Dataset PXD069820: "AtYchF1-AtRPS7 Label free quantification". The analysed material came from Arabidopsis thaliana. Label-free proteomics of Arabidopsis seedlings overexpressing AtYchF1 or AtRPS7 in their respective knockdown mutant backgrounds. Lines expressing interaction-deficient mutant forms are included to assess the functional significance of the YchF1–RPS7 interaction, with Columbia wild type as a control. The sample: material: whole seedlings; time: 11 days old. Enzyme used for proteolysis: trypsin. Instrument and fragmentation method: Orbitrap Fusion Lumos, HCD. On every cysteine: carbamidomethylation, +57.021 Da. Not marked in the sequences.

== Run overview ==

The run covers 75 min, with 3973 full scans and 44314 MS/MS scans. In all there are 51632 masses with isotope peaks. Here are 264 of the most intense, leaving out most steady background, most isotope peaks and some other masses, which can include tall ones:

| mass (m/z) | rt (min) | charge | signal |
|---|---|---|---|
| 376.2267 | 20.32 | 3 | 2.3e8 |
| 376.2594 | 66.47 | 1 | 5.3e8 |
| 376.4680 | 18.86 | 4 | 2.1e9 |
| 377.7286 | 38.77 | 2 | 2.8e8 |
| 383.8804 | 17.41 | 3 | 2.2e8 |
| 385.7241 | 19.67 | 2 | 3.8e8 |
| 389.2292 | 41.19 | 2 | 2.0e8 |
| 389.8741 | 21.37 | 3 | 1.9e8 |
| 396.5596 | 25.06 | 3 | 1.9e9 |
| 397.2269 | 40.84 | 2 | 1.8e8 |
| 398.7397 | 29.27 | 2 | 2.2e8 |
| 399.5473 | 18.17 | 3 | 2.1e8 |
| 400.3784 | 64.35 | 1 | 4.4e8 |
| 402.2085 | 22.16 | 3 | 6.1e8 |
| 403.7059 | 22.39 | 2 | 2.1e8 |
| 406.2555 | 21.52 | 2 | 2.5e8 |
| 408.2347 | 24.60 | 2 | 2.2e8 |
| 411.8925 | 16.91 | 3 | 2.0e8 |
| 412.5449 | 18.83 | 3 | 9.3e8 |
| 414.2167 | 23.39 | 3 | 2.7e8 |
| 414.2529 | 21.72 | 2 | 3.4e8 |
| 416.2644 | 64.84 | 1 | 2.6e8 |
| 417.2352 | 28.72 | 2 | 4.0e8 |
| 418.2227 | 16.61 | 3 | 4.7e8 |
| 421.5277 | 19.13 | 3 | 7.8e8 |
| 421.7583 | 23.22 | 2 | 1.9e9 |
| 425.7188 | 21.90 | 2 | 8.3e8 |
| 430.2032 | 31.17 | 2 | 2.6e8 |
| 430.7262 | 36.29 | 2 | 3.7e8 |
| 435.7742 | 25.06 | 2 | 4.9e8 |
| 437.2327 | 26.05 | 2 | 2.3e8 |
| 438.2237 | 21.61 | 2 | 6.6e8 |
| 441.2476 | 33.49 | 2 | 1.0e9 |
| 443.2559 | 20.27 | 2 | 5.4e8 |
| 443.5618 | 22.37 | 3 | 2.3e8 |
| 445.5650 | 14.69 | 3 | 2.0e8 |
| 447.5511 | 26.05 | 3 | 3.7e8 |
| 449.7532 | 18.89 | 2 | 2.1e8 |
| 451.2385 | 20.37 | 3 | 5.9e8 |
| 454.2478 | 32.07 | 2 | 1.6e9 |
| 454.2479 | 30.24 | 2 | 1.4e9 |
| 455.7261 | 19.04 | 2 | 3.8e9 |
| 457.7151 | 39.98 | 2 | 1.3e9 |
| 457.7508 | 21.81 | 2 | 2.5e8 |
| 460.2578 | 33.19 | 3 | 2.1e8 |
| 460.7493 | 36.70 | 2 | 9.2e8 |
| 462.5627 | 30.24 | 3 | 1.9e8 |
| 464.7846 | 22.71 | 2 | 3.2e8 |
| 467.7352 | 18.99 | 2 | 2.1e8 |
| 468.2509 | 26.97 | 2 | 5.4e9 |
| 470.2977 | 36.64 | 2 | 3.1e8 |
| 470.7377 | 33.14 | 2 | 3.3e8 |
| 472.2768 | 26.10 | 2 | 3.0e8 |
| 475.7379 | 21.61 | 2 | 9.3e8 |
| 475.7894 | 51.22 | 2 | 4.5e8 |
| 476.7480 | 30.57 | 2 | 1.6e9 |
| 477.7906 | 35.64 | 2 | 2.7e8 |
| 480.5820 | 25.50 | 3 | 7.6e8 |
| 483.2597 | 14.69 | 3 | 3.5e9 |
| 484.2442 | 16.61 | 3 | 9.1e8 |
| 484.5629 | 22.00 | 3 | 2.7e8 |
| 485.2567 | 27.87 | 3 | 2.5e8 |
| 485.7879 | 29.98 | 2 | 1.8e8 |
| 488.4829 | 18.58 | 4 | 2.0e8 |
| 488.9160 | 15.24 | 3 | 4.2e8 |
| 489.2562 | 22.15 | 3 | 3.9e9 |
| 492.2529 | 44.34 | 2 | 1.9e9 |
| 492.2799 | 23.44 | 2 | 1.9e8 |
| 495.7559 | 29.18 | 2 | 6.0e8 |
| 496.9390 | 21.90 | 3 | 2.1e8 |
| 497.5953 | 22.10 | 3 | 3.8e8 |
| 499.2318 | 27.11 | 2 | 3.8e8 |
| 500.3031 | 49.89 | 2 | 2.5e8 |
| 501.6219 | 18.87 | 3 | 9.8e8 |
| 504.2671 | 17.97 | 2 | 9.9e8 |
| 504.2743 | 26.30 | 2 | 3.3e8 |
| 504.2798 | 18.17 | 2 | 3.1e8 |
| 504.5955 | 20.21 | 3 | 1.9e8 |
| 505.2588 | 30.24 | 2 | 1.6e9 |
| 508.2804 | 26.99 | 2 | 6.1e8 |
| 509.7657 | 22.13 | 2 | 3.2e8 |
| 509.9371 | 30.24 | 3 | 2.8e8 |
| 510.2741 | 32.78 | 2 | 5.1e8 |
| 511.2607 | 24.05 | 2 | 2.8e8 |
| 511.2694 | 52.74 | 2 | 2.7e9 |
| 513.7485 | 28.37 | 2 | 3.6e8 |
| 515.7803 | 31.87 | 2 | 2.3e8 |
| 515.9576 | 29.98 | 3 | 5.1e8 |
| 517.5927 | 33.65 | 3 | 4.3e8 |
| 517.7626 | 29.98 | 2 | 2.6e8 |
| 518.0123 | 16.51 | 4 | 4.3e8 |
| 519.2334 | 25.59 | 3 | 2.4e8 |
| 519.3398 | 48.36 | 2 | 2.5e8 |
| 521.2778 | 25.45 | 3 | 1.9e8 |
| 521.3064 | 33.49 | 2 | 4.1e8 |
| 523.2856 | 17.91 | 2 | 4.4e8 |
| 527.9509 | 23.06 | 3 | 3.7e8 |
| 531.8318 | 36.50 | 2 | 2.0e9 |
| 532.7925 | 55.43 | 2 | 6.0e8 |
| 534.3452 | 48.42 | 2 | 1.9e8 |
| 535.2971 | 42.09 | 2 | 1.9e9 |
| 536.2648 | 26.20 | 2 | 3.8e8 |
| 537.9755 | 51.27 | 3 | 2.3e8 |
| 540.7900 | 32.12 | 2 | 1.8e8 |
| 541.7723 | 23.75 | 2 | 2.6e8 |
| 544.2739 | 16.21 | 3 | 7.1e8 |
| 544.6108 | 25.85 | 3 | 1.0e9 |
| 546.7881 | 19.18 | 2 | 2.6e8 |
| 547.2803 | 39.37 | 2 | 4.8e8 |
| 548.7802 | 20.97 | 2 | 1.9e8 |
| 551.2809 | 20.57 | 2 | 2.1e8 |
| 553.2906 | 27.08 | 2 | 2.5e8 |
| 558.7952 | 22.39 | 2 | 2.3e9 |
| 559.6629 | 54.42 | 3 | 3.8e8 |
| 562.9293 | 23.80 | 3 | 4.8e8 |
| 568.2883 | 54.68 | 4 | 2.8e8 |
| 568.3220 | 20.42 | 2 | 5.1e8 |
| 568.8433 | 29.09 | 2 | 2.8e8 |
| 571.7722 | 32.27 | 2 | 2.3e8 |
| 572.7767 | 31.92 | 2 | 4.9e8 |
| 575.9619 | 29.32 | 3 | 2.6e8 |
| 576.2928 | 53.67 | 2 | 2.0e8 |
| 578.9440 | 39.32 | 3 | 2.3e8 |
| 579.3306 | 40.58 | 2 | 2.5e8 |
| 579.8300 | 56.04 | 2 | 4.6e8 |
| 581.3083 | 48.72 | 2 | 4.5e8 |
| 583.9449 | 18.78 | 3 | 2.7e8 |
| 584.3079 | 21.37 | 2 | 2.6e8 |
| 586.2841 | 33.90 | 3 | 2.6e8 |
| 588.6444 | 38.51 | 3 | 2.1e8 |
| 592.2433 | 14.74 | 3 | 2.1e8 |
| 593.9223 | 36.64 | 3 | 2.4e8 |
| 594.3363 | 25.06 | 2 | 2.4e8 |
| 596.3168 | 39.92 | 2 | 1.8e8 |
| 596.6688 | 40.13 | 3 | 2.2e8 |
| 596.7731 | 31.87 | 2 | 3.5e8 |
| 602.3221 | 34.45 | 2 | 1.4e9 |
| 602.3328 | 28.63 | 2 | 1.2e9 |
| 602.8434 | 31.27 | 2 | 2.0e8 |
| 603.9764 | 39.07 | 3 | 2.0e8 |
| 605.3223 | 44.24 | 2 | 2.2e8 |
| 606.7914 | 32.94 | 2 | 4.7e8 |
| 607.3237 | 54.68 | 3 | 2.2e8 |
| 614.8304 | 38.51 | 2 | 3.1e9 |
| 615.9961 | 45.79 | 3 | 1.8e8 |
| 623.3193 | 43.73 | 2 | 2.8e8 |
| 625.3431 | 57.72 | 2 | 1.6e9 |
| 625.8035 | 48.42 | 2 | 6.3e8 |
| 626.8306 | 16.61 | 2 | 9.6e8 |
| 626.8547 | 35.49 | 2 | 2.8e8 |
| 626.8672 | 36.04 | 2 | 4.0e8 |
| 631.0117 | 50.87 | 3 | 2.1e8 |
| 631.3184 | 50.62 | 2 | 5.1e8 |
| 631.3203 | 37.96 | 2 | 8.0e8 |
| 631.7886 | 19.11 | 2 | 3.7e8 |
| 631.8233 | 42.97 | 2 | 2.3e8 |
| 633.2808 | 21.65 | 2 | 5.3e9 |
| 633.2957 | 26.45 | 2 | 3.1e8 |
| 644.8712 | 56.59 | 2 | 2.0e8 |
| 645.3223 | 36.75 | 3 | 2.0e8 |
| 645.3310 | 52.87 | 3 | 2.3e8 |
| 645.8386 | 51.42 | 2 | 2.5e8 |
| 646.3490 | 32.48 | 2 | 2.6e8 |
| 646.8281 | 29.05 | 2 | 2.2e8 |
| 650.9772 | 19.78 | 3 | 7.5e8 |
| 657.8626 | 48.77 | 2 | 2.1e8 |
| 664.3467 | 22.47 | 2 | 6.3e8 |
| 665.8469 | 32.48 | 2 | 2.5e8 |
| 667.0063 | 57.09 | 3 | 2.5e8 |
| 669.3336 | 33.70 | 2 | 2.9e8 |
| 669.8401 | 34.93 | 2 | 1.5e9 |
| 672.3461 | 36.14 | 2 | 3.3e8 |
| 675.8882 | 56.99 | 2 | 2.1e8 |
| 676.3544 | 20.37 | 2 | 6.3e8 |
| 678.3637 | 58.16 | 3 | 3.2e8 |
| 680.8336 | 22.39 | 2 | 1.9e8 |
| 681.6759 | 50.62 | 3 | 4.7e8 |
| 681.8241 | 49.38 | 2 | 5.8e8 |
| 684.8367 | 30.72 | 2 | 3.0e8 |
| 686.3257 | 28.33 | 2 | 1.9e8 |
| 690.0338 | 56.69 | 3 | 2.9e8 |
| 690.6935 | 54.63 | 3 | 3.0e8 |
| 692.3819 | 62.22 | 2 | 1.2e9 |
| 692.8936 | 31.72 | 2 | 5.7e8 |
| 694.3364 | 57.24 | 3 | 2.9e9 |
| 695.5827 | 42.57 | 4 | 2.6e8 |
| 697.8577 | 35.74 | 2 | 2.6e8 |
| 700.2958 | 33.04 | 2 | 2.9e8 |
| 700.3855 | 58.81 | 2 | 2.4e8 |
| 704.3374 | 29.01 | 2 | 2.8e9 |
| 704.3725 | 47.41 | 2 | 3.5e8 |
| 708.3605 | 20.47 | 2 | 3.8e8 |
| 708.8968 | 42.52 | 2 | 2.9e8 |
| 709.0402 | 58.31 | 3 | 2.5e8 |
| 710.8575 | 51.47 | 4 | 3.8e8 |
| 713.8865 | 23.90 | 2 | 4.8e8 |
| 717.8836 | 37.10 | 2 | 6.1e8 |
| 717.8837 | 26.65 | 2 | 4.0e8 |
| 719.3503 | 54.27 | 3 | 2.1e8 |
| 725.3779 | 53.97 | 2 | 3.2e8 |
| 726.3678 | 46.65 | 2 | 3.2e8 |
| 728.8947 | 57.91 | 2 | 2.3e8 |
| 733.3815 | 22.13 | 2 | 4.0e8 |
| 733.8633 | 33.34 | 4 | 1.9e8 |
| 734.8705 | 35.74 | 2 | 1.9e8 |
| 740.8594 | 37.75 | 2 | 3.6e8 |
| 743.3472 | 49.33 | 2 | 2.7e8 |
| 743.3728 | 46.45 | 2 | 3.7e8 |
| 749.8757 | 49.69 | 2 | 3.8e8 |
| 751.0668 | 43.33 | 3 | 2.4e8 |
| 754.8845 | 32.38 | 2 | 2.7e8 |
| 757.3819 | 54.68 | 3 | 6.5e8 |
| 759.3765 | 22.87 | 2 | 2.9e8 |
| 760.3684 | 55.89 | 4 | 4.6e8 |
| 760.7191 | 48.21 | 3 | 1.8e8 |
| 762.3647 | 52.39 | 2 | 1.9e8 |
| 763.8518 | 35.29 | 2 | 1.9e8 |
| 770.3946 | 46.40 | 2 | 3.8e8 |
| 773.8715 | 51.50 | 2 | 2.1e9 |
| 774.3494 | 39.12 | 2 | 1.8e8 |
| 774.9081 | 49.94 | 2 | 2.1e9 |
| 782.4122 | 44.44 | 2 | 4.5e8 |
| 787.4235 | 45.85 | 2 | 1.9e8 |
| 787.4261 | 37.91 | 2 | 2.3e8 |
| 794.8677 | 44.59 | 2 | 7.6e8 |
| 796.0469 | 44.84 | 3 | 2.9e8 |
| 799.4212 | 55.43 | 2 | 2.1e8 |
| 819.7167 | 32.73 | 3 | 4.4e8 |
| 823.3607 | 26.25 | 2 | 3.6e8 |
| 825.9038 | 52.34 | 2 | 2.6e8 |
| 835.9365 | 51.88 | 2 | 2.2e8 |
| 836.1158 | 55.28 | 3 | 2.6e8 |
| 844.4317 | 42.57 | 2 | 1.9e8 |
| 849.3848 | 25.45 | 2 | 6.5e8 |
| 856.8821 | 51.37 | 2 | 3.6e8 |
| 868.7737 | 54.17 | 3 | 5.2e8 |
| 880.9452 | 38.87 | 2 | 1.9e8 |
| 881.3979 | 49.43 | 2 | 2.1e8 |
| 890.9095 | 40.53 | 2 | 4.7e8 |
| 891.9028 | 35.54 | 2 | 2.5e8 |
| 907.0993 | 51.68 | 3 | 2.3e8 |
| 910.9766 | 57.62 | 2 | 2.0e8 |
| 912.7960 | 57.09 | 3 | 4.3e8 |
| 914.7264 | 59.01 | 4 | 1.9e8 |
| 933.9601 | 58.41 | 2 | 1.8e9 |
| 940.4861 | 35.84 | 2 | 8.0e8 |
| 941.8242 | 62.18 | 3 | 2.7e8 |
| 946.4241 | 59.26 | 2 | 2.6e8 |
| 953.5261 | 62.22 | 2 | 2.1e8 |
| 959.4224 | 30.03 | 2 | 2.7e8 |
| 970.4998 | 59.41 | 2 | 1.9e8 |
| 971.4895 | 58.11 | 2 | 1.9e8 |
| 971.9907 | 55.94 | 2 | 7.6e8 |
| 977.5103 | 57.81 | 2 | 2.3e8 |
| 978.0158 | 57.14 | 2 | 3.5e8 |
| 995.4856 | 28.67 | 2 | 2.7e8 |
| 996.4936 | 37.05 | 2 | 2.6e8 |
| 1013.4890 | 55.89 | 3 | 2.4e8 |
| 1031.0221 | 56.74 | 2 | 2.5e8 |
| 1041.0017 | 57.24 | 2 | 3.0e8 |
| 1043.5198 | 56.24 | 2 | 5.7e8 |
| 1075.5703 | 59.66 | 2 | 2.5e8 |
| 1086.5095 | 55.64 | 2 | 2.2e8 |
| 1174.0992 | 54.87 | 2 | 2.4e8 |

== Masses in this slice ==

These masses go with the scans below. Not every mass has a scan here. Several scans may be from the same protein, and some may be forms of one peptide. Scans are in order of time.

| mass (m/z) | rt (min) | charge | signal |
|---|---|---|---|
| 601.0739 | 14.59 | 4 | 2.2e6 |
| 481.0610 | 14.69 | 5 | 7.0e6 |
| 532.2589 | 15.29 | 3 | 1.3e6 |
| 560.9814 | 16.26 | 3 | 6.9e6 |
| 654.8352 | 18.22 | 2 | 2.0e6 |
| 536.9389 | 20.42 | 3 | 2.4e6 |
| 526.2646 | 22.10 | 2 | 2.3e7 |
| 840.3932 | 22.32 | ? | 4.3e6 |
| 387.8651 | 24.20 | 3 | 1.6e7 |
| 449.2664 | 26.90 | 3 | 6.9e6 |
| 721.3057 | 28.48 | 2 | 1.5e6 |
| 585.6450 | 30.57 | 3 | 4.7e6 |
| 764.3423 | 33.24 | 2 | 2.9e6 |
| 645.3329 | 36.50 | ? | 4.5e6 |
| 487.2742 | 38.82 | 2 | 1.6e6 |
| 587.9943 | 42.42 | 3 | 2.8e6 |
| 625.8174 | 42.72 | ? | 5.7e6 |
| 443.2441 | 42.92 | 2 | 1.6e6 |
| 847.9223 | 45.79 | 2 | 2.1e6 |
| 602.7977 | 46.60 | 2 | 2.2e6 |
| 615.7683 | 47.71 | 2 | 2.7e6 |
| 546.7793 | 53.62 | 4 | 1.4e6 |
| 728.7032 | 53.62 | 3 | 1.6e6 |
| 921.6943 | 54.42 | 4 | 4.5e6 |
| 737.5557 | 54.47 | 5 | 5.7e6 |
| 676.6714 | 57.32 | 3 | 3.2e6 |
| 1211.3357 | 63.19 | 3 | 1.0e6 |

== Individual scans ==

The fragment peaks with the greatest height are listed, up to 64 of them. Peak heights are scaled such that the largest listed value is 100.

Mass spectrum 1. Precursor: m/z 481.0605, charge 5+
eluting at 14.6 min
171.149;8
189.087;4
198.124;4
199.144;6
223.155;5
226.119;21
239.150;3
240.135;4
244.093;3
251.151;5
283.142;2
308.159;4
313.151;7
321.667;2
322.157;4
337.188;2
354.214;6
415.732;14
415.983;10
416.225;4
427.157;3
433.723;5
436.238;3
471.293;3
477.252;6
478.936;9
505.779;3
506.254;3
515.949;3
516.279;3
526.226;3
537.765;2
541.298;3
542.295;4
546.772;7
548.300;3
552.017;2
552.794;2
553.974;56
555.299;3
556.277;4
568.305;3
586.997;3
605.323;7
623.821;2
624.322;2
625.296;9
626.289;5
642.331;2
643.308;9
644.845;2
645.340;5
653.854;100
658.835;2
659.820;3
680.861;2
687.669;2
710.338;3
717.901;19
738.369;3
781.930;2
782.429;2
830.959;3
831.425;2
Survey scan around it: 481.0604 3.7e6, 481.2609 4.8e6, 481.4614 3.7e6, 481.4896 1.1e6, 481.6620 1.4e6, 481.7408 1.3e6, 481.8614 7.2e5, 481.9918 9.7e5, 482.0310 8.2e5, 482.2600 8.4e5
Peak assignments:
m/z 505.779: y9^2+
m/z 541.298: y10^2+
m/z 605.323: y12^2+
m/z 653.854: y13^2+
m/z 436.238: y13^3+
m/z 717.901: y14^2+
m/z 478.936: y14^3+
m/z 781.930: y15^2+
m/z 553.974: y16^3+
m/z 586.997: y17^3+
m/z 199.144: b2
m/z 556.277: b5
m/z 643.308: b6
m/z 568.305: y11-NH3^2+
m/z 644.845: y13-H2O^2+
m/z 645.340: y13-NH3^2+
m/z 625.296: b6-H2O
m/z 171.149: a2
m/z 198.124: int PQ-CO
m/z 223.155: int HL-CO
m/z 226.119: int PQ
m/z 244.093: int DQ
m/z 251.151: int HL
m/z 354.214: int PQK
m/z 782.429: y15^2+ isotope
Best hit: VVDQNSVPQKPGAASSSHLRPAR
Confidence: 0.90
Next best: none found
Protein: Expressed protein (At2g33845, Q8RYC3)

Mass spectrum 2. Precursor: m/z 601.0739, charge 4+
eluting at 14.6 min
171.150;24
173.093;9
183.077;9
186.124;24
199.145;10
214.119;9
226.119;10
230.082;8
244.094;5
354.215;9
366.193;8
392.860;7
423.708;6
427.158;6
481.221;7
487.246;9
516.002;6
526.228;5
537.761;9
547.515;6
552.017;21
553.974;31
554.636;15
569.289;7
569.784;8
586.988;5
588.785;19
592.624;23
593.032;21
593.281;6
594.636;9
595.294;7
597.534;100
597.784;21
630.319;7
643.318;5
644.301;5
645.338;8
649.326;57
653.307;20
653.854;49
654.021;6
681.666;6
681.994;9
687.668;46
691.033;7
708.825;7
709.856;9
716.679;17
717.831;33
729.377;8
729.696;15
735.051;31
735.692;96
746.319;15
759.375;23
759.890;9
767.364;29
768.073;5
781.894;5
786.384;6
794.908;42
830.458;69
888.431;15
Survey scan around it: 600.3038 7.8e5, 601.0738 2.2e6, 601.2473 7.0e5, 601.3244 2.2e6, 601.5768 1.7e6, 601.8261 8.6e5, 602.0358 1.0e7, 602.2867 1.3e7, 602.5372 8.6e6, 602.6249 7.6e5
The same neutral mass as scan 1, at another charge and at about the same time. The peaks in common include scan 1's b2, y13^2+ and y16^3+.
Peak assignments:
m/z 653.854: y13^2+
m/z 830.458: y16^2+
m/z 553.974: y16^3+
m/z 654.021: y19^3+
m/z 735.051: y21^3+
m/z 768.073: y22^3+
m/z 199.145: b2
m/z 645.338: y13-NH3^2+
m/z 171.150: a2
m/z 226.119: int PGA
m/z 354.215: int PQK
Best hit: VVDQNSVPQKPGAASSSHLRPAR
Confidence: 0.90
Next best: none found
Protein: Expressed protein (At2g33845, Q8RYC3)

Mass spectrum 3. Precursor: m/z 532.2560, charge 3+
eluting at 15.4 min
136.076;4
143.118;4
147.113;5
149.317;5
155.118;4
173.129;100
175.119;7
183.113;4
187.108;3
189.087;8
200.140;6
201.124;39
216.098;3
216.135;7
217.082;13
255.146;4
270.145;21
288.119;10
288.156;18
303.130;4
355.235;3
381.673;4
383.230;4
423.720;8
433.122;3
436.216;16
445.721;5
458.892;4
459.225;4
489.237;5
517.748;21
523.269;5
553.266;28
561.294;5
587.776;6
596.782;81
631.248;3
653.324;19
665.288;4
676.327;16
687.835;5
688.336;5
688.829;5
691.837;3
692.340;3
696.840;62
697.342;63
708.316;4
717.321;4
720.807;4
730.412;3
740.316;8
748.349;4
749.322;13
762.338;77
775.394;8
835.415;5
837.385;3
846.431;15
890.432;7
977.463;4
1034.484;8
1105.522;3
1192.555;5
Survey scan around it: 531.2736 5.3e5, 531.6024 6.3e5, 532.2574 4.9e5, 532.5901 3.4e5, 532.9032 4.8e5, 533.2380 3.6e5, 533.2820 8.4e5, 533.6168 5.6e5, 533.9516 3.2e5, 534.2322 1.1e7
Peak assignments: none
Best hit: no peptide assigned

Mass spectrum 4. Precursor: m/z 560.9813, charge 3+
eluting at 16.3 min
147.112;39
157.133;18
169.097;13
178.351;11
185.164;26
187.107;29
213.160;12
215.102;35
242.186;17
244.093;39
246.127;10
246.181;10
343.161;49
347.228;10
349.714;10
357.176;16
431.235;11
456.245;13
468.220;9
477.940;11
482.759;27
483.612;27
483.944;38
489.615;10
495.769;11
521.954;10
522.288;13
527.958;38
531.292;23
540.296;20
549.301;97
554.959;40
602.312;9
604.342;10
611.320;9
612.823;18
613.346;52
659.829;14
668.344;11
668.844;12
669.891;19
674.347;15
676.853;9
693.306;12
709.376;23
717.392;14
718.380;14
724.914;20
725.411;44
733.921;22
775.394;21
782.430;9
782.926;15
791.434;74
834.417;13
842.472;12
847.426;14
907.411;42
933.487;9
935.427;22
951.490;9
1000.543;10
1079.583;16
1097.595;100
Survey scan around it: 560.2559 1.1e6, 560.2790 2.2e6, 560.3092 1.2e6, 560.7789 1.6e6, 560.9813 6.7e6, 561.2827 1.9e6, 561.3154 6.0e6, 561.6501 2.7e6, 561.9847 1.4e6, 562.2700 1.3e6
Peak assignments:
m/z 147.112: y1
m/z 246.181: y2
m/z 347.228: y3
m/z 349.714: y6^2+
m/z 842.472: y8
m/z 1000.543: y10
m/z 1097.595: y11
m/z 549.301: y11^2+
m/z 613.346: y12^2+
m/z 669.891: y13^2+
m/z 733.921: y14^2+
m/z 489.615: y14^3+
m/z 791.434: y15^2+
m/z 527.958: y15^3+
m/z 215.102: b2
m/z 343.161: b3
m/z 456.245: b4
m/z 611.320: b12^2+
m/z 718.380: b14^2+
m/z 1079.583: y11-H2O
m/z 540.296: y11-H2O^2+
m/z 604.342: y12-H2O^2+
m/z 724.914: y14-H2O^2+
m/z 725.411: y14-NH3^2+
m/z 782.430: y15-H2O^2+
m/z 782.926: y15-NH3^2+
m/z 602.312: b12-H2O^2+
m/z 709.376: b14-H2O^2+
m/z 187.107: a2
m/z 242.186: int LK
m/z 244.093: int DQ
m/z 357.176: int DQL
Best hit: VDQLKPGTSGHTLTVK
Confidence: 0.99
Next best: none found
Protein: Expressed protein (At2g33845, Q8RYC3)

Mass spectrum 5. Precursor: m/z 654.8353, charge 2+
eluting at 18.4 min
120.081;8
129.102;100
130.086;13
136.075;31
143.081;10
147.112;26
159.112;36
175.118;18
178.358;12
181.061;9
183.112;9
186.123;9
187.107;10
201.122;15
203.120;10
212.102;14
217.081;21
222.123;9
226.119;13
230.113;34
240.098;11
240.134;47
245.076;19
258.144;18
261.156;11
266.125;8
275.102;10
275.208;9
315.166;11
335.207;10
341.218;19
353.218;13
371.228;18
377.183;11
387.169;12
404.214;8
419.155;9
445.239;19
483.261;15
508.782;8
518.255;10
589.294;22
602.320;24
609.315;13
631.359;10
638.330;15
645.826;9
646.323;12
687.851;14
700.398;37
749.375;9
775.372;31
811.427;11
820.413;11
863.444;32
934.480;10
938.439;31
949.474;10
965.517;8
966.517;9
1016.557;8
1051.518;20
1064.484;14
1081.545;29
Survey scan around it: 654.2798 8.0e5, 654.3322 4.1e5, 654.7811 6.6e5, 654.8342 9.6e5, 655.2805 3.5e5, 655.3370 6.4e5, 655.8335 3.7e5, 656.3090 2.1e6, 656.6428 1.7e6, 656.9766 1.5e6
Peak assignments:
m/z 147.112: y1
m/z 404.214: y3
m/z 518.255: y4
m/z 589.294: y5
m/z 775.372: y6
m/z 938.439: y7
m/z 1051.518: y8
m/z 258.144: b2
m/z 371.228: b3
m/z 129.102: y1-H2O
m/z 130.086: y1-NH3
m/z 240.134: b2-H2O
m/z 353.218: b3-H2O
m/z 645.826: precursor-H2O^2+
m/z 646.323: precursor-NH3^2+
m/z 136.075: Imm-Y
Best hit: EKLYWANQEK
Confidence: 0.99
Next best: none found
Protein: Clathrin light chain 1 (At2g20760, Q9SKU1)

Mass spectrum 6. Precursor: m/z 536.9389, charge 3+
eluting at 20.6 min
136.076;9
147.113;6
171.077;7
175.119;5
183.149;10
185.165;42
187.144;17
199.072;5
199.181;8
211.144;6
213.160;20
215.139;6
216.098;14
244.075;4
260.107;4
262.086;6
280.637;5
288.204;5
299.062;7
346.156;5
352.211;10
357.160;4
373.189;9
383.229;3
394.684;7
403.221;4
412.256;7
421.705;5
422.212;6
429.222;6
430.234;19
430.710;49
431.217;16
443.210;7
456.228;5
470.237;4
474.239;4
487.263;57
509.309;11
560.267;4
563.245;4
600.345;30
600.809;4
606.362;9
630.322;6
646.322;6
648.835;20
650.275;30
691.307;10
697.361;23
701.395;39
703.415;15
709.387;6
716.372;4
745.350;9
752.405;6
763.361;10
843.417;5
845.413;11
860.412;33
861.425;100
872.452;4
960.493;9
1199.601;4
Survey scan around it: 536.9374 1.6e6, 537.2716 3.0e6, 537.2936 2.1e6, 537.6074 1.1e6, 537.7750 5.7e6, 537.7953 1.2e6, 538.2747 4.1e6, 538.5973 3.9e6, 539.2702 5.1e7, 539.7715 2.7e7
Peak assignments:
m/z 147.113: y1
m/z 412.256: y4
m/z 509.309: y5
m/z 606.362: y6
m/z 703.415: y7
m/z 352.211: y7^2+
m/z 1199.601: y11
m/z 648.835: y12^2+
m/z 697.361: y13^2+
m/z 216.098: b2
m/z 199.072: b2-NH3
Best hit: TNPPPHMMPPPPPAK
Confidence: 0.99
Next best: none found
Protein: Clathrin light chain 1 (At2g20760, Q9SKU1)
Likely interfering peptide: IVCTLGPASR (2+, m/z 537.29): y1 175.119, b2 213.160, b3 373.189, b4 474.239, y5 487.263, y6 600.345, y7 701.395, y8 861.425, y9 960.493

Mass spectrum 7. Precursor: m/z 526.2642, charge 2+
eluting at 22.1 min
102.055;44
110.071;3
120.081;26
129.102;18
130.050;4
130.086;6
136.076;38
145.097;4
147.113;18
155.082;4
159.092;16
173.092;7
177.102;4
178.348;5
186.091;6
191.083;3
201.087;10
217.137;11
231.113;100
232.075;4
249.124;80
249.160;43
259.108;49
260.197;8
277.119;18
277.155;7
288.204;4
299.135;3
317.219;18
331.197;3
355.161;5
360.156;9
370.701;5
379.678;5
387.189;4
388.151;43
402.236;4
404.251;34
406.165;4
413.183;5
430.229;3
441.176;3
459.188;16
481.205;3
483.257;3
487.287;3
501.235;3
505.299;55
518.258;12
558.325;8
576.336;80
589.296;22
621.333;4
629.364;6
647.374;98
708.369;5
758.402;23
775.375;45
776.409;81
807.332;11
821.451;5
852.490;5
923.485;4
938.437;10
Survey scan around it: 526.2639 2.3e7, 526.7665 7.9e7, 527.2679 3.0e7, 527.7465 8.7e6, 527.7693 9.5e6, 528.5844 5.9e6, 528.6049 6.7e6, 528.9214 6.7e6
Compared with scan 5, the neutral mass is about 257.14 Da lighter. Shared peaks include scan 5's y1, y4, y5, y6 and y7.
Peak assignments:
m/z 147.113: y1
m/z 518.258: y4
m/z 589.296: y5
m/z 775.375: y6
m/z 938.437: y7
m/z 277.155: b2
m/z 129.102: y1-H2O
m/z 130.086: y1-NH3
m/z 387.189: y3-NH3
m/z 501.235: y4-NH3
m/z 379.678: y6-NH3^2+
m/z 249.160: a2
m/z 102.055: Imm-E
m/z 136.076: Imm-Y
m/z 159.092: Imm-W
Best hit: LYWANQEK
Confidence: 0.99
Next best: none found
Protein: Clathrin light chain 1 (At2g20760, Q9SKU1)
Likely interfering peptide: EFEAATSGLK (2+, m/z 526.77): y2 260.197, b2 277.119, y3 317.219, y4 404.251, b3 406.165, y5 505.299, y6 576.336, y7 647.374, y9 923.485

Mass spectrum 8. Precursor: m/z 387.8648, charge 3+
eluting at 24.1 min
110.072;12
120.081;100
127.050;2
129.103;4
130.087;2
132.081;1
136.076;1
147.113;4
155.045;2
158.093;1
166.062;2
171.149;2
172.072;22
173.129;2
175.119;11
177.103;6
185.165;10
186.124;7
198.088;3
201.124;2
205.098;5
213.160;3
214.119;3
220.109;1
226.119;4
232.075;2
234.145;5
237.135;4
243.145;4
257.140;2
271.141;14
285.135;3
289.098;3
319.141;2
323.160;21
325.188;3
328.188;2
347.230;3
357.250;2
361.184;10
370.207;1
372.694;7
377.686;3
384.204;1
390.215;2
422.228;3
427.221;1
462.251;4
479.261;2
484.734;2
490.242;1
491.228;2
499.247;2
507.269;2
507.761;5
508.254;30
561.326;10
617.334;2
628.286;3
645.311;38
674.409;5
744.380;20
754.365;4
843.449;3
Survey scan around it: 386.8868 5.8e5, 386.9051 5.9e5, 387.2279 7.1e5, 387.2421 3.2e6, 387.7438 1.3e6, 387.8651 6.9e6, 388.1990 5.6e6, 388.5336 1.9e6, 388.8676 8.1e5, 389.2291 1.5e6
Peak assignments:
m/z 175.119: y1
m/z 361.184: y3
m/z 508.254: y4
m/z 645.311: y5
m/z 323.160: y5^2+
m/z 744.380: y6
m/z 372.694: y6^2+
m/z 843.449: y7
m/z 422.228: y7^2+
m/z 507.761: y9^2+
m/z 205.098: b2
m/z 319.141: b3
m/z 158.093: y1-NH3
m/z 490.242: y4-H2O
m/z 491.228: y4-NH3
m/z 628.286: y5-NH3
m/z 499.247: y9-NH3^2+
m/z 177.103: a2
m/z 172.072: int GN
m/z 186.124: int NV-CO
m/z 214.119: int NV
m/z 237.135: int VH
m/z 257.140: int HF-CO
m/z 271.141: int GNV
m/z 285.135: int HF
m/z 370.207: int GNVV
m/z 384.204: int VHF
m/z 110.072: Imm-H
m/z 120.081: Imm-F
Best hit: FGNVVHFGER
Confidence: 0.99
Next best: none found
Protein: Biotin carboxylase, chloroplastic (CAC2, O04983)

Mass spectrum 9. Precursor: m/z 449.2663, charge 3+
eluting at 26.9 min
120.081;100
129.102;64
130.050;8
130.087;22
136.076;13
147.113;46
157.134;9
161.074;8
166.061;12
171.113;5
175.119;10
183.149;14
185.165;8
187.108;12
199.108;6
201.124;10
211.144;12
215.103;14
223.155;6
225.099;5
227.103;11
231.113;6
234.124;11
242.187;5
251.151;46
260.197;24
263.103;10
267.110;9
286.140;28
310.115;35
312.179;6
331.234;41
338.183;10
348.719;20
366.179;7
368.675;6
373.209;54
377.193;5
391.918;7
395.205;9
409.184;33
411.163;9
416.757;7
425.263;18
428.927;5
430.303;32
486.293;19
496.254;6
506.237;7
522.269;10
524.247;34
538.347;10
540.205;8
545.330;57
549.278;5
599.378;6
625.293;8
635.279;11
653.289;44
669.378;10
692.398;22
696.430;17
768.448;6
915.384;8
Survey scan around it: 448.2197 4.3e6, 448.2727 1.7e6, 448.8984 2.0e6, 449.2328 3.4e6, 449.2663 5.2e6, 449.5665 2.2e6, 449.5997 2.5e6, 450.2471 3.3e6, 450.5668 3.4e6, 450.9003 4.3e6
Peak assignments:
m/z 147.113: y1
m/z 373.209: y3
m/z 187.108: y3^2+
m/z 486.293: y4
m/z 599.378: y5
m/z 696.430: y6
m/z 348.719: y6^2+
m/z 391.918: y10^3+
m/z 310.115: b2
m/z 409.184: b3
m/z 522.269: b4
m/z 129.102: y1-H2O
m/z 130.087: y1-NH3
Best hit: [Carbamyl]-EHVIKPIIPEK
Confidence: 0.80
Next best: other, 0.20
Protein: S-adenosylmethionine synthase 2 (SAM2, P17562), if the peptide is right

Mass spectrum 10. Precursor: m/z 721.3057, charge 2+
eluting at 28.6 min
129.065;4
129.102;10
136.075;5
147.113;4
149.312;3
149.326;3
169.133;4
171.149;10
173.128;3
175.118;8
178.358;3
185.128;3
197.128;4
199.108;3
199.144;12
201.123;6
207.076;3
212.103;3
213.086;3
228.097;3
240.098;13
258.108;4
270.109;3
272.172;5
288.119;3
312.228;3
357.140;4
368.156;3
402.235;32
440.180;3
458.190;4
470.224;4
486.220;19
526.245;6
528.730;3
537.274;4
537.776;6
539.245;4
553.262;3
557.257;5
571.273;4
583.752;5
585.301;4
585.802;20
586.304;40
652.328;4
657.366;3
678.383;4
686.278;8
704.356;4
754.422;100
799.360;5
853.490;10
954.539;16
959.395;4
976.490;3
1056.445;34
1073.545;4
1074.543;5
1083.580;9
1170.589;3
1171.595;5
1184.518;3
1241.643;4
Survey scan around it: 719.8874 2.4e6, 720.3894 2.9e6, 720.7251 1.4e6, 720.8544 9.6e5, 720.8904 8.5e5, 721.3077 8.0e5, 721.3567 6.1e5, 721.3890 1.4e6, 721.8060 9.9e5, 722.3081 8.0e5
Peak assignments:
m/z 175.118: y1
m/z 526.245: y4
m/z 686.278: y5
m/z 799.360: y6
m/z 959.395: y7
m/z 1056.445: y8
m/z 528.730: y8^2+
m/z 1184.518: y9
m/z 258.108: b2
m/z 240.098: b2-H2O
m/z 368.156: b3-H2O
m/z 136.075: Imm-Y
Best hit: EQQPCLCGYMR
Confidence: 0.99
Next best: none found
Protein: hypothetical protein (At1g48750, A0A178WPD2)

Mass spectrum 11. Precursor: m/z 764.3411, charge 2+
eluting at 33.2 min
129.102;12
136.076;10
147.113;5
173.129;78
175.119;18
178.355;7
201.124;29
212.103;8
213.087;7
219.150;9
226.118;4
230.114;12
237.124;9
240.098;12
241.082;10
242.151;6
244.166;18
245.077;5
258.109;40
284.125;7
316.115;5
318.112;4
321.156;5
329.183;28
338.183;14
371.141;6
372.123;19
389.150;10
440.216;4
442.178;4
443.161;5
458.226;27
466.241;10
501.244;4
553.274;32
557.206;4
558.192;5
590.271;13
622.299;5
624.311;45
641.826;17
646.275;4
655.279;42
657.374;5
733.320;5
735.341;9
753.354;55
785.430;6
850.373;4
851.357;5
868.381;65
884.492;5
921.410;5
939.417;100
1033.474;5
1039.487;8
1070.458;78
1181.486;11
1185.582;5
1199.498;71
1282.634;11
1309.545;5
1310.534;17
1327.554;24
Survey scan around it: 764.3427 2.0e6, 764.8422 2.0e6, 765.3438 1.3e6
Peak assignments:
m/z 175.119: y1
m/z 338.183: y2
m/z 466.241: y3
m/z 553.274: y4
m/z 624.311: y5
m/z 753.354: y6
m/z 868.381: y7
m/z 939.417: y8
m/z 1070.458: y9
m/z 1199.498: y10
m/z 1327.554: y11
m/z 201.124: b2
m/z 329.183: b3
m/z 458.226: b4
m/z 321.156: y2-NH3
m/z 735.341: y6-H2O
m/z 850.373: y7-H2O
m/z 851.357: y7-NH3
m/z 921.410: y8-H2O
m/z 1181.486: y10-H2O
m/z 1309.545: y11-H2O
m/z 1310.534: y11-NH3
m/z 655.279: y11-H2O^2+
m/z 440.216: b4-H2O
m/z 173.129: a2
m/z 230.114: int QE-CO
m/z 240.098: int QE-H2O
m/z 242.151: int IQ
m/z 245.077: int DE
m/z 258.109: int QE
m/z 316.115: int ADE
m/z 318.112: int MAD
m/z 371.141: int QEM-H2O
m/z 389.150: int QEM
m/z 136.076: Imm-Y
Best hit: SIQEMADEASQYR
Confidence: 0.99
Next best: none found
Protein: Bifunctional bis(5'-adenosyl)-triphosphatase/adenylylsulfatase FHIT (FHIT, F4KEV7)

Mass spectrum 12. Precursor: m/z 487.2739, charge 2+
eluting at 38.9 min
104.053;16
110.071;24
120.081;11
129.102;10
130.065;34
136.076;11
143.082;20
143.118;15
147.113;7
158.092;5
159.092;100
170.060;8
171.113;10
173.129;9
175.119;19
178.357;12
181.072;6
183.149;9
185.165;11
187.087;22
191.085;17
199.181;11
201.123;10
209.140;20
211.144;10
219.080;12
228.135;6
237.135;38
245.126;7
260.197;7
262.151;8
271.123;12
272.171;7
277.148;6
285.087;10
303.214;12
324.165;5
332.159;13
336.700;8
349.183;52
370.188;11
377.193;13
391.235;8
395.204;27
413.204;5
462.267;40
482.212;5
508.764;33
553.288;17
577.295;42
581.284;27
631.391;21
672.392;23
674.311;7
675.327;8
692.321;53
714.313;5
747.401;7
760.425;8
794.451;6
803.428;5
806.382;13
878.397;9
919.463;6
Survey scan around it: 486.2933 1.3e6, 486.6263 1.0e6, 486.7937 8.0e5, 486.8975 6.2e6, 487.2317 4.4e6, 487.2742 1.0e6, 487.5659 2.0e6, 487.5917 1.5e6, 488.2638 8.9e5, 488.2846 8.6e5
Peak assignments:
m/z 147.113: y1
m/z 260.197: y2
m/z 672.392: y6
m/z 336.700: y6^2+
m/z 803.428: y7
m/z 171.113: b2
m/z 129.102: y1-H2O
m/z 143.118: a2
m/z 104.053: Imm-M
Best hit: GIMPTVDLK
Confidence: 0.90
Next best: none found
Protein: Protein WVD2-like 5 (WDL5, Q94C48)

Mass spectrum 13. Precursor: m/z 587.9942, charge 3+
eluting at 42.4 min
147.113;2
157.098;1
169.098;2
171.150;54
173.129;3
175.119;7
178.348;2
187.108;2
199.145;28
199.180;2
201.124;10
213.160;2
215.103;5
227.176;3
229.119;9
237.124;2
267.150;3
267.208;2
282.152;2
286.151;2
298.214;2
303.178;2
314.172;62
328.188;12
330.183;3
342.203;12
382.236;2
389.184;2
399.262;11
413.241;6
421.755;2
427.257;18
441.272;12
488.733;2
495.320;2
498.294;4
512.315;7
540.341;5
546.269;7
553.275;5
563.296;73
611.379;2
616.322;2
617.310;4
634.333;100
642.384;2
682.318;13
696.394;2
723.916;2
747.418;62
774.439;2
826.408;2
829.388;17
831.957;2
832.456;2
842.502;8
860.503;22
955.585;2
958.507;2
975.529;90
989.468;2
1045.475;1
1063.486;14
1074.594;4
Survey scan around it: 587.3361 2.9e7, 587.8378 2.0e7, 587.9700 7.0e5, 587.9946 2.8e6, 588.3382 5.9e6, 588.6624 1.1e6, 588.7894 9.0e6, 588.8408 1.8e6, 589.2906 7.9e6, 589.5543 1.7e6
Peak assignments:
m/z 147.113: y1
m/z 842.502: y7
m/z 421.755: y7^2+
m/z 955.585: y8
m/z 642.384: y12^2+
m/z 723.916: y13^2+
m/z 774.439: y14^2+
m/z 831.957: y15^2+
m/z 215.103: b2
m/z 413.241: y7-NH3^2+
m/z 187.108: a2
m/z 832.456: y15^2+ isotope
Best hit: VDTYGTGLIPDKEILK
Confidence: 0.80
Next best: other, 0.20
Protein: S-adenosylmethionine synthase 2 (SAM2, P17562), if the peptide is right

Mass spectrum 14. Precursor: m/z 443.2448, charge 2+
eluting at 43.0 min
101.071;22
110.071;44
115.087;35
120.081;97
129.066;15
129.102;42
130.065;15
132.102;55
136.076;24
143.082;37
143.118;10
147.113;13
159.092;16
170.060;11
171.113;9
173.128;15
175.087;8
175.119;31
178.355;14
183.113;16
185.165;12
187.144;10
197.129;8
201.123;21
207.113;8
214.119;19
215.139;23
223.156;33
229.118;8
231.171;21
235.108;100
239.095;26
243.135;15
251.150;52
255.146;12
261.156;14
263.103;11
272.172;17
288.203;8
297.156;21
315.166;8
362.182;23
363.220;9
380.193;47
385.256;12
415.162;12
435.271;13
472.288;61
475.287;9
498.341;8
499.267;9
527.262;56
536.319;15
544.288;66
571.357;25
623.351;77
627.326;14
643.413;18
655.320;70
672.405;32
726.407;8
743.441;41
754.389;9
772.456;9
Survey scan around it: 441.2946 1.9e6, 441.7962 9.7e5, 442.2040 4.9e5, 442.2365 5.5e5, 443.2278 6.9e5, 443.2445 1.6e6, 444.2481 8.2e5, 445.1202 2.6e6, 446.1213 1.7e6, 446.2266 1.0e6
Peak assignments:
m/z 132.102: y1
m/z 231.171: y2
m/z 251.150: b2
m/z 380.193: b3
m/z 527.262: b4
m/z 655.320: b5
m/z 754.389: b6
m/z 362.182: b3-H2O
m/z 223.156: a2
m/z 499.267: a4
m/z 627.326: a5
m/z 101.071: Imm-Q
m/z 110.071: Imm-H
m/z 120.081: Imm-F
Best hit: HIEFQVL
Confidence: 0.95
Next best: none found
Protein: Biotin carboxylase, chloroplastic (CAC2, O04983)

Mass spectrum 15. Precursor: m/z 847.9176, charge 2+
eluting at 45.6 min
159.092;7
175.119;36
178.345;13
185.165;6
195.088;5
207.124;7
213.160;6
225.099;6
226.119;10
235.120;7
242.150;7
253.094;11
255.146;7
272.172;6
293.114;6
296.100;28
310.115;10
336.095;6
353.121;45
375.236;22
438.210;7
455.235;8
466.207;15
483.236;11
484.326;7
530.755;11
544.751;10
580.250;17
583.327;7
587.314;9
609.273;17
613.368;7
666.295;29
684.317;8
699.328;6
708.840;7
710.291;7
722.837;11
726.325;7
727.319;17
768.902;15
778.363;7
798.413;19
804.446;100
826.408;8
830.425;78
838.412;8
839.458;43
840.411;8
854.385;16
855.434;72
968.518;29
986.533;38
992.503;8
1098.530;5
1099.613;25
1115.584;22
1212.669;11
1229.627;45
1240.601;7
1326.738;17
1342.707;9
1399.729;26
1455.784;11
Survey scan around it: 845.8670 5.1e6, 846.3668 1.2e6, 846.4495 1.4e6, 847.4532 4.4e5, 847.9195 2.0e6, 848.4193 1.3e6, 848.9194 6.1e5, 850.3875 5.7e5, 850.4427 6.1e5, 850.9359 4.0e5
Peak assignments:
m/z 175.119: y1
m/z 375.236: y3
m/z 587.314: y5
m/z 798.413: y7
m/z 855.434: y8
m/z 968.518: y9
m/z 1115.584: y10
m/z 1229.627: y11
m/z 1342.707: y12
m/z 1399.729: y13
m/z 768.902: y14^2+
m/z 296.100: b2
m/z 353.121: b3
m/z 466.207: b4
m/z 580.250: b5
m/z 727.319: b6
m/z 840.411: b7
m/z 838.412: y8-NH3
m/z 710.291: b6-NH3
m/z 438.210: a4
m/z 195.088: int HG
Best hit: [Carbamyl]-DHGINFIGPNPDSIR
Confidence: 0.90
Next best: none found
Protein: Biotin carboxylase, chloroplastic (CAC2, O04983)

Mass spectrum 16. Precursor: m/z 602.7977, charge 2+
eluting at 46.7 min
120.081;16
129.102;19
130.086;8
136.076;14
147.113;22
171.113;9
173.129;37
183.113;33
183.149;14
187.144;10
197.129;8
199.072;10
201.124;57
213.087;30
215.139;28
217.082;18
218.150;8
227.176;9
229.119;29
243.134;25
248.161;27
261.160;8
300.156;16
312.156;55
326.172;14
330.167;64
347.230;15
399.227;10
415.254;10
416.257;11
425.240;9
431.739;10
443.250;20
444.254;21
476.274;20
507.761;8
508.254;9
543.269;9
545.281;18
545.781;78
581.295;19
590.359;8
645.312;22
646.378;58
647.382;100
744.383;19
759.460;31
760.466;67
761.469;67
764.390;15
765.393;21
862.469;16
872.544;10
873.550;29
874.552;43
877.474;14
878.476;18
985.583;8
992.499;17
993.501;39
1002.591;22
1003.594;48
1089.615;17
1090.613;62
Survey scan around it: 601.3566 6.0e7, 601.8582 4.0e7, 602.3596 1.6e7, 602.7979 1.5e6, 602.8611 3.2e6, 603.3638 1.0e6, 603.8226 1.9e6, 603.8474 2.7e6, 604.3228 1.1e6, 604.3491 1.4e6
Peak assignments:
m/z 508.254: y4
m/z 645.312: y5
m/z 744.383: y6
m/z 507.761: y9^2+
m/z 120.081: Imm-F
Best hit: [Carbamyl]-FGNVVHFGER
Confidence: 0.30
Next best: other, 0.70
Protein: Biotin carboxylase, chloroplastic (CAC2, O04983), if the peptide is right

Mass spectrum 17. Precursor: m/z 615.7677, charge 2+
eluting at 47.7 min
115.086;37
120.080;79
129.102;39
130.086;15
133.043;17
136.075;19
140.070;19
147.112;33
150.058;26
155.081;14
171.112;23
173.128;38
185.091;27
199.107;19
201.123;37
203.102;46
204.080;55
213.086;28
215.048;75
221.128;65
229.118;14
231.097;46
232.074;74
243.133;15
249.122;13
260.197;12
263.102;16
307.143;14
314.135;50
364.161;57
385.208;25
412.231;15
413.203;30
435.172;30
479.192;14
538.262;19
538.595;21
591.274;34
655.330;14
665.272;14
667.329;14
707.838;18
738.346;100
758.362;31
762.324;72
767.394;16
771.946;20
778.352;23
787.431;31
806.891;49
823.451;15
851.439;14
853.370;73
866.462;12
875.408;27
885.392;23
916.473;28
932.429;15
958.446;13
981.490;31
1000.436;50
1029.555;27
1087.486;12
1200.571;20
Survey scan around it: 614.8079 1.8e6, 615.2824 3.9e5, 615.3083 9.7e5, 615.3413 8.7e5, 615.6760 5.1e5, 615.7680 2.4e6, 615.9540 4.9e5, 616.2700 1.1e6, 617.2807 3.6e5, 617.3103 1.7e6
Peak assignments:
m/z 150.058: y1
m/z 435.172: y4
m/z 591.274: y5
m/z 738.346: y6
m/z 853.370: y7
m/z 1000.436: y8
m/z 231.097: b2
m/z 213.086: b2-H2O
m/z 778.352: b6-H2O
m/z 875.408: b7-H2O
m/z 932.429: b8-H2O
m/z 203.102: a2
m/z 120.080: Imm-F
Best hit: ETFDFRPGMM
Confidence: 0.99
Next best: none found
Protein: S-adenosylmethionine synthase 2 (SAM2, P17562)

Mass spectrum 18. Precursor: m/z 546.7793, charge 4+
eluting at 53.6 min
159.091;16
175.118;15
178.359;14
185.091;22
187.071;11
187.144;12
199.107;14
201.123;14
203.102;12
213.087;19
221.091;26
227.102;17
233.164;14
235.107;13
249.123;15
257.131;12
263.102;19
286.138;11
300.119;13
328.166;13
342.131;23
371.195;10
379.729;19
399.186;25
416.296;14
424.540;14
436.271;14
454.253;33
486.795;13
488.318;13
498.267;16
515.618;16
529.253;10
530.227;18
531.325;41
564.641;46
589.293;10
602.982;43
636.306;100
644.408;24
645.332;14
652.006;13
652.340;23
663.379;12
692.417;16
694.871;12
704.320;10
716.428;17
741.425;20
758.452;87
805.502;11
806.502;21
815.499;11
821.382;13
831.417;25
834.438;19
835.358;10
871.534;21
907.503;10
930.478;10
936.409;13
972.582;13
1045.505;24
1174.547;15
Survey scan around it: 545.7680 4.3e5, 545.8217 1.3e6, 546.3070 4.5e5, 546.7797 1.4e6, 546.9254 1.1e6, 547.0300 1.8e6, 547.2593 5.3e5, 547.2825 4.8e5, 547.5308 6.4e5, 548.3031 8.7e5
Peak assignments:
m/z 175.118: y1
m/z 416.296: y3
m/z 531.325: y4
m/z 644.408: y5
m/z 758.452: y6
m/z 379.729: y6^2+
m/z 871.534: y7
m/z 436.271: y7^2+
m/z 972.582: y8
m/z 486.795: y8^2+
m/z 694.871: y12^2+
m/z 515.618: y13^3+
m/z 564.641: y14^3+
m/z 602.982: y15^3+
m/z 652.006: y16^3+
m/z 741.425: y6-NH3
m/z 213.087: b2-H2O
m/z 203.102: a2
m/z 652.340: y16^3+ isotope
Best hit: ETFDFRPGMMTINLDLKR
Confidence: 0.99
Next best: none found
Protein: S-adenosylmethionine synthase 2 (SAM2, P17562)

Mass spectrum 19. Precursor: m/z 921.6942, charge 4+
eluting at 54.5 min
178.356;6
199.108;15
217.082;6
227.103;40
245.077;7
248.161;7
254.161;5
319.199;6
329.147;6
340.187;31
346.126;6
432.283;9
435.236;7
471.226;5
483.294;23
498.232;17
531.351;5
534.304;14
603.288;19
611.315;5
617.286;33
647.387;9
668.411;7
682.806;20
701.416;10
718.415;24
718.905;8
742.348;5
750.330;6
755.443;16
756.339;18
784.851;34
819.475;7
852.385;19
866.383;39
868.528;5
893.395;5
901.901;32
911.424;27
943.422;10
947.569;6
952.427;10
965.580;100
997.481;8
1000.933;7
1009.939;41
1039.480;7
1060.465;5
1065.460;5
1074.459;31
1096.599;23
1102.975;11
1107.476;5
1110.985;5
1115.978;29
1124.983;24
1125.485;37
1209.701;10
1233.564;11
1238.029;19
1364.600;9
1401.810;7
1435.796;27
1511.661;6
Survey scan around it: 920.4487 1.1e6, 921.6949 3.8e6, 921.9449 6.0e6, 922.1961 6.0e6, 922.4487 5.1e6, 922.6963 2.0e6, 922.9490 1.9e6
Peak assignments:
m/z 248.161: y2
m/z 319.199: y3
m/z 432.283: y4
m/z 531.351: y5
m/z 668.411: y6
m/z 755.443: y7
m/z 868.528: y8
m/z 965.580: y9
m/z 483.294: y9^2+
m/z 1209.701: y11
m/z 1435.796: y13
m/z 254.161: b2
m/z 498.232: b4
m/z 611.315: b5
m/z 911.424: b9
m/z 1039.480: b10
m/z 1233.564: b12
m/z 617.286: b12^2+
m/z 1364.600: b13
m/z 682.806: b13^2+
m/z 1511.661: b14
m/z 756.339: b14^2+
m/z 784.851: b15^2+
m/z 866.383: b16^2+
m/z 901.901: b17^2+
m/z 952.427: b18^2+
m/z 1009.939: b19^2+
m/z 1074.459: b20^2+
m/z 1124.983: b21^2+
m/z 750.330: b21^3+
m/z 1238.029: b23^2+
m/z 947.569: y9-H2O
m/z 943.422: b18-H2O^2+
m/z 1000.933: b19-H2O^2+
m/z 1065.460: b20-H2O^2+
m/z 1115.978: b21-H2O^2+
m/z 199.108: int TP
m/z 217.082: int TD
m/z 227.103: int PE
m/z 245.077: int ED
m/z 340.187: int PEL
m/z 346.126: int TDE
m/z 435.236: int PLSH
m/z 471.226: int PELM
m/z 534.304: int PLSHV
m/z 647.387: int PLSHVL
m/z 1125.485: b21^2+ isotope
Best hit: RPEDIGAGDQGHMFGYATDETPELMPLSHVLATK
Confidence: 0.99
Next best: none found
Protein: S-adenosylmethionine synthase 2 (SAM2, P17562)

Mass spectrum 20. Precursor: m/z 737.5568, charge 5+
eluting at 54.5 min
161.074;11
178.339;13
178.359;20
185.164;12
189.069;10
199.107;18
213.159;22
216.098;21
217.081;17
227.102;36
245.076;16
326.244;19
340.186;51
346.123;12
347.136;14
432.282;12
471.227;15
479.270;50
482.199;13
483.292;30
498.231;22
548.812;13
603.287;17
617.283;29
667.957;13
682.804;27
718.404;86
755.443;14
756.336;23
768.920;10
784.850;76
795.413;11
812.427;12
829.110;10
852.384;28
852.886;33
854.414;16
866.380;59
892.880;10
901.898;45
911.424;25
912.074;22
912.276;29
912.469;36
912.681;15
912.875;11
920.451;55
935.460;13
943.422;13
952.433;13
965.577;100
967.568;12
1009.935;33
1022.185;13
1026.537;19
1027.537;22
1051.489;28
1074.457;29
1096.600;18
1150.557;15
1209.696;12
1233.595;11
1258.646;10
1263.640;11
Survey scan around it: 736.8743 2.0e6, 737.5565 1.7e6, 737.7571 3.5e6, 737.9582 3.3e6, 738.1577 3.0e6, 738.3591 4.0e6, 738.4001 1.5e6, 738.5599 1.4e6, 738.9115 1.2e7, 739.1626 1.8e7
Same neutral mass as scan 19, in a different charge state and at about the same time. The peaks in common include that scan's b17^2+, b19^2+, b20^2+, y4, y7, y9, y9^2+ and y11.
Peak assignments:
m/z 432.282: y4
m/z 755.443: y7
m/z 965.577: y9
m/z 483.292: y9^2+
m/z 548.812: y10^2+
m/z 1209.696: y11
m/z 718.404: y13^2+
m/z 479.270: y13^3+
m/z 768.920: y14^2+
m/z 498.231: b4
m/z 911.424: b9
m/z 617.283: b12^2+
m/z 682.804: b13^2+
m/z 756.336: b14^2+
m/z 784.850: b15^2+
m/z 866.380: b16^2+
m/z 901.898: b17^2+
m/z 1009.935: b19^2+
m/z 1074.457: b20^2+
m/z 943.422: b18-H2O^2+
m/z 185.164: int VL-CO
m/z 199.107: int TP
m/z 213.159: int VL
m/z 217.081: int TD
m/z 227.102: int PE
m/z 245.076: int ED
m/z 340.186: int PEL
m/z 346.123: int TDE
m/z 471.227: int PELM
Best hit: RPEDIGAGDQGHMFGYATDETPELMPLSHVLATK
Confidence: 0.98
Next best: none found
Protein: S-adenosylmethionine synthase 2 (SAM2, P17562)

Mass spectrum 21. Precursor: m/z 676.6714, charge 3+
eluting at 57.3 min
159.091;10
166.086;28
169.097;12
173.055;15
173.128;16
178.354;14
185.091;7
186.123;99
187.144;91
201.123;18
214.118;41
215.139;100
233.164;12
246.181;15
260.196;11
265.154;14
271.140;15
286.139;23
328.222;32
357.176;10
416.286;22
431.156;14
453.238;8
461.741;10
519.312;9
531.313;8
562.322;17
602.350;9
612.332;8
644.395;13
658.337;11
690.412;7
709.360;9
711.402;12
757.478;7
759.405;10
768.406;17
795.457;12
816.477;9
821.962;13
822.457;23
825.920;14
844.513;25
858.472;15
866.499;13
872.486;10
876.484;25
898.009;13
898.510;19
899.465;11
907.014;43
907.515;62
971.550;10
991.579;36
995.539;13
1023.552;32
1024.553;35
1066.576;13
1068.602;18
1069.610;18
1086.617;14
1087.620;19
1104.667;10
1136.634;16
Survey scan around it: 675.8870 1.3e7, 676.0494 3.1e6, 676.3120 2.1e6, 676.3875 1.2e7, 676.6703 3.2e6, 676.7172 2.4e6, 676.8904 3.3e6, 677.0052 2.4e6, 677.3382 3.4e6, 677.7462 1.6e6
Relative to scan 18, this peptide measures about 156.10 Da lighter. Shifted by that mass: scan 18's y3 to 260.196 (y2 here), y6 to 602.350 (y5 here), y8 to 816.477 (y7 here).
Peak assignments:
m/z 260.196: y2
m/z 602.350: y5
m/z 816.477: y7
m/z 768.406: y13^2+
m/z 825.920: y14^2+
m/z 759.405: y13-H2O^2+
Best hit: ETFDFRPGMMTINLDLK
Confidence: 0.90
Next best: none found
Protein: S-adenosylmethionine synthase 2 (SAM2, P17562)

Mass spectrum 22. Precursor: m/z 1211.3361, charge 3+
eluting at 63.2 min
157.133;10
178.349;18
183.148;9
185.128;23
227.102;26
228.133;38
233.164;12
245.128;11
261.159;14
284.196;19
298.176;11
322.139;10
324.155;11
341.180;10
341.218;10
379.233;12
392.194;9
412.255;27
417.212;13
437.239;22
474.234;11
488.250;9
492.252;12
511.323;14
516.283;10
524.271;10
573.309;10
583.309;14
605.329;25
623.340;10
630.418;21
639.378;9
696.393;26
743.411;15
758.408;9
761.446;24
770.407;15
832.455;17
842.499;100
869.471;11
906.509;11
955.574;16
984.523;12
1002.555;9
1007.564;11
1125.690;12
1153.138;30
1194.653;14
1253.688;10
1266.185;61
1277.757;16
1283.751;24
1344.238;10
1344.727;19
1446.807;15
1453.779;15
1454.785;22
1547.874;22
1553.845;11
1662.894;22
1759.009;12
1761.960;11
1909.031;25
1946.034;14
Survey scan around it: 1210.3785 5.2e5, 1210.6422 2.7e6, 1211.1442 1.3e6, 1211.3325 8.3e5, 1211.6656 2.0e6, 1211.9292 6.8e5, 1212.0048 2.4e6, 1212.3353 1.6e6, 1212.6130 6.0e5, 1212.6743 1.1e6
Peak assignments:
m/z 630.418: y5
m/z 842.499: y7
m/z 955.574: y8
m/z 1125.690: y10
m/z 1283.751: y12
m/z 1446.807: y13
m/z 1547.874: y14
m/z 1662.894: y15
m/z 1761.960: y16
m/z 1909.031: y17
m/z 1153.138: y21^2+
m/z 1266.185: y23^2+
m/z 1344.238: y25^2+
m/z 185.128: b2
m/z 284.196: b3
m/z 412.255: b4
m/z 511.323: b5
m/z 832.455: b8
m/z 1002.555: b10
m/z 743.411: b7-H2O
m/z 157.133: a2
m/z 227.102: int PE
m/z 228.133: int VQ
m/z 298.176: int PLS
m/z 322.139: int SYA
m/z 324.155: int PEP
m/z 341.180: int PDK
m/z 341.218: int LVQ
m/z 437.239: int PEPL
m/z 524.271: int PEPLS
m/z 583.309: int PDKEI
m/z 623.340: int PEPLSV
m/z 696.393: int PDKEIL
Best hit: ALVQVSYAIGVPEPLSVFVDTYGTGLIPDKEILK
Confidence: 0.99
Next best: none found
Protein: S-adenosylmethionine synthase 2 (SAM2, P17562)

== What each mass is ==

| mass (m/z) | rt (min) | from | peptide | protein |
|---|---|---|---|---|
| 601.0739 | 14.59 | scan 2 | VVDQNSVPQKPGAASSSHLRPAR | Expressed protein (Q8RYC3) |
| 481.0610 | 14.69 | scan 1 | VVDQNSVPQKPGAASSSHLRPAR | Expressed protein (Q8RYC3) |
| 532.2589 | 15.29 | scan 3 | not assigned | - |
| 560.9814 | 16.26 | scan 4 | VDQLKPGTSGHTLTVK | Expressed protein (Q8RYC3) |
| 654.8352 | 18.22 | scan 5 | EKLYWANQEK | At2g20760 |
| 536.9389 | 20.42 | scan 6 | TNPPPHMMPPPPPAK | At2g20760 |
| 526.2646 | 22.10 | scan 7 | LYWANQEK | At2g20760 |
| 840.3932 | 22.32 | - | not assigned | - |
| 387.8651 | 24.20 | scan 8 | FGNVVHFGER | CAC2 |
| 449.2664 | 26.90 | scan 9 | [Carbamyl]-EHVIKPIIPEK (uncertain) | SAM2, if the peptide is right |
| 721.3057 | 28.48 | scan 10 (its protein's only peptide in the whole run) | EQQPCLCGYMR | hypothetical protein (A0A178WPD2) (rests on one peptide) |
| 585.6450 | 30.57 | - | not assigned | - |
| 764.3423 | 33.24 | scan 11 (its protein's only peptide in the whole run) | SIQEMADEASQYR | FHIT (rests on one peptide) |
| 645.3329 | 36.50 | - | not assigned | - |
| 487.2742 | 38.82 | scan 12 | GIMPTVDLK | WDL5 |
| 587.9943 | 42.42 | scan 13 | VDTYGTGLIPDKEILK (uncertain) | SAM2, if the peptide is right |
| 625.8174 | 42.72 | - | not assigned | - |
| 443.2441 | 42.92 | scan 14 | HIEFQVL | CAC2 |
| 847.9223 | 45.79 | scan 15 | [Carbamyl]-DHGINFIGPNPDSIR | CAC2 |
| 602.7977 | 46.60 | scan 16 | [Carbamyl]-FGNVVHFGER (only a guess) | CAC2, if the peptide is right |
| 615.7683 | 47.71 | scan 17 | ETFDFRPGMM | SAM2 |
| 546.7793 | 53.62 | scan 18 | ETFDFRPGMMTINLDLKR | SAM2 |
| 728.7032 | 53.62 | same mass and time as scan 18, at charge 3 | ETFDFRPGMMTINLDLKR | SAM2 |
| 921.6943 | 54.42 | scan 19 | RPEDIGAGDQGHMFGYATDETPELMPLSHVLATK | SAM2 |
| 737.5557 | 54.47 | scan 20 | RPEDIGAGDQGHMFGYATDETPELMPLSHVLATK | SAM2 |
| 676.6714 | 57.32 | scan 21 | ETFDFRPGMMTINLDLK | SAM2 |
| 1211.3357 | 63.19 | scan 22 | ALVQVSYAIGVPEPLSVFVDTYGTGLIPDKEILK | SAM2 |

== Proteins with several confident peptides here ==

- Scans 1, 2 and 4: 2 peptides of Expressed protein (At2g33845, Q8RYC3). These scans cover residues 60-98 of its 182 residues.
- Scans 5, 6 and 7: 3 peptides of Clathrin light chain 1 (At2g20760, Q9SKU1). These scans cover residues 166-175 and 240-254 of its 338 residues.
- Scans 8, 14 and 15: 3 peptides of Biotin carboxylase, chloroplastic (CAC2, O04983). These scans cover residues 169-183, 280-286 and 290-299 of its 537 residues. Scan 16 may belong here too.
- Scans 17, 18, 19, 20, 21 and 22: 5 peptides of S-adenosylmethionine synthase 2 (SAM2, P17562). These scans cover residues 114-147, 302-335 and 339-356 of its 393 residues. Scans 9 and 13 may belong here too.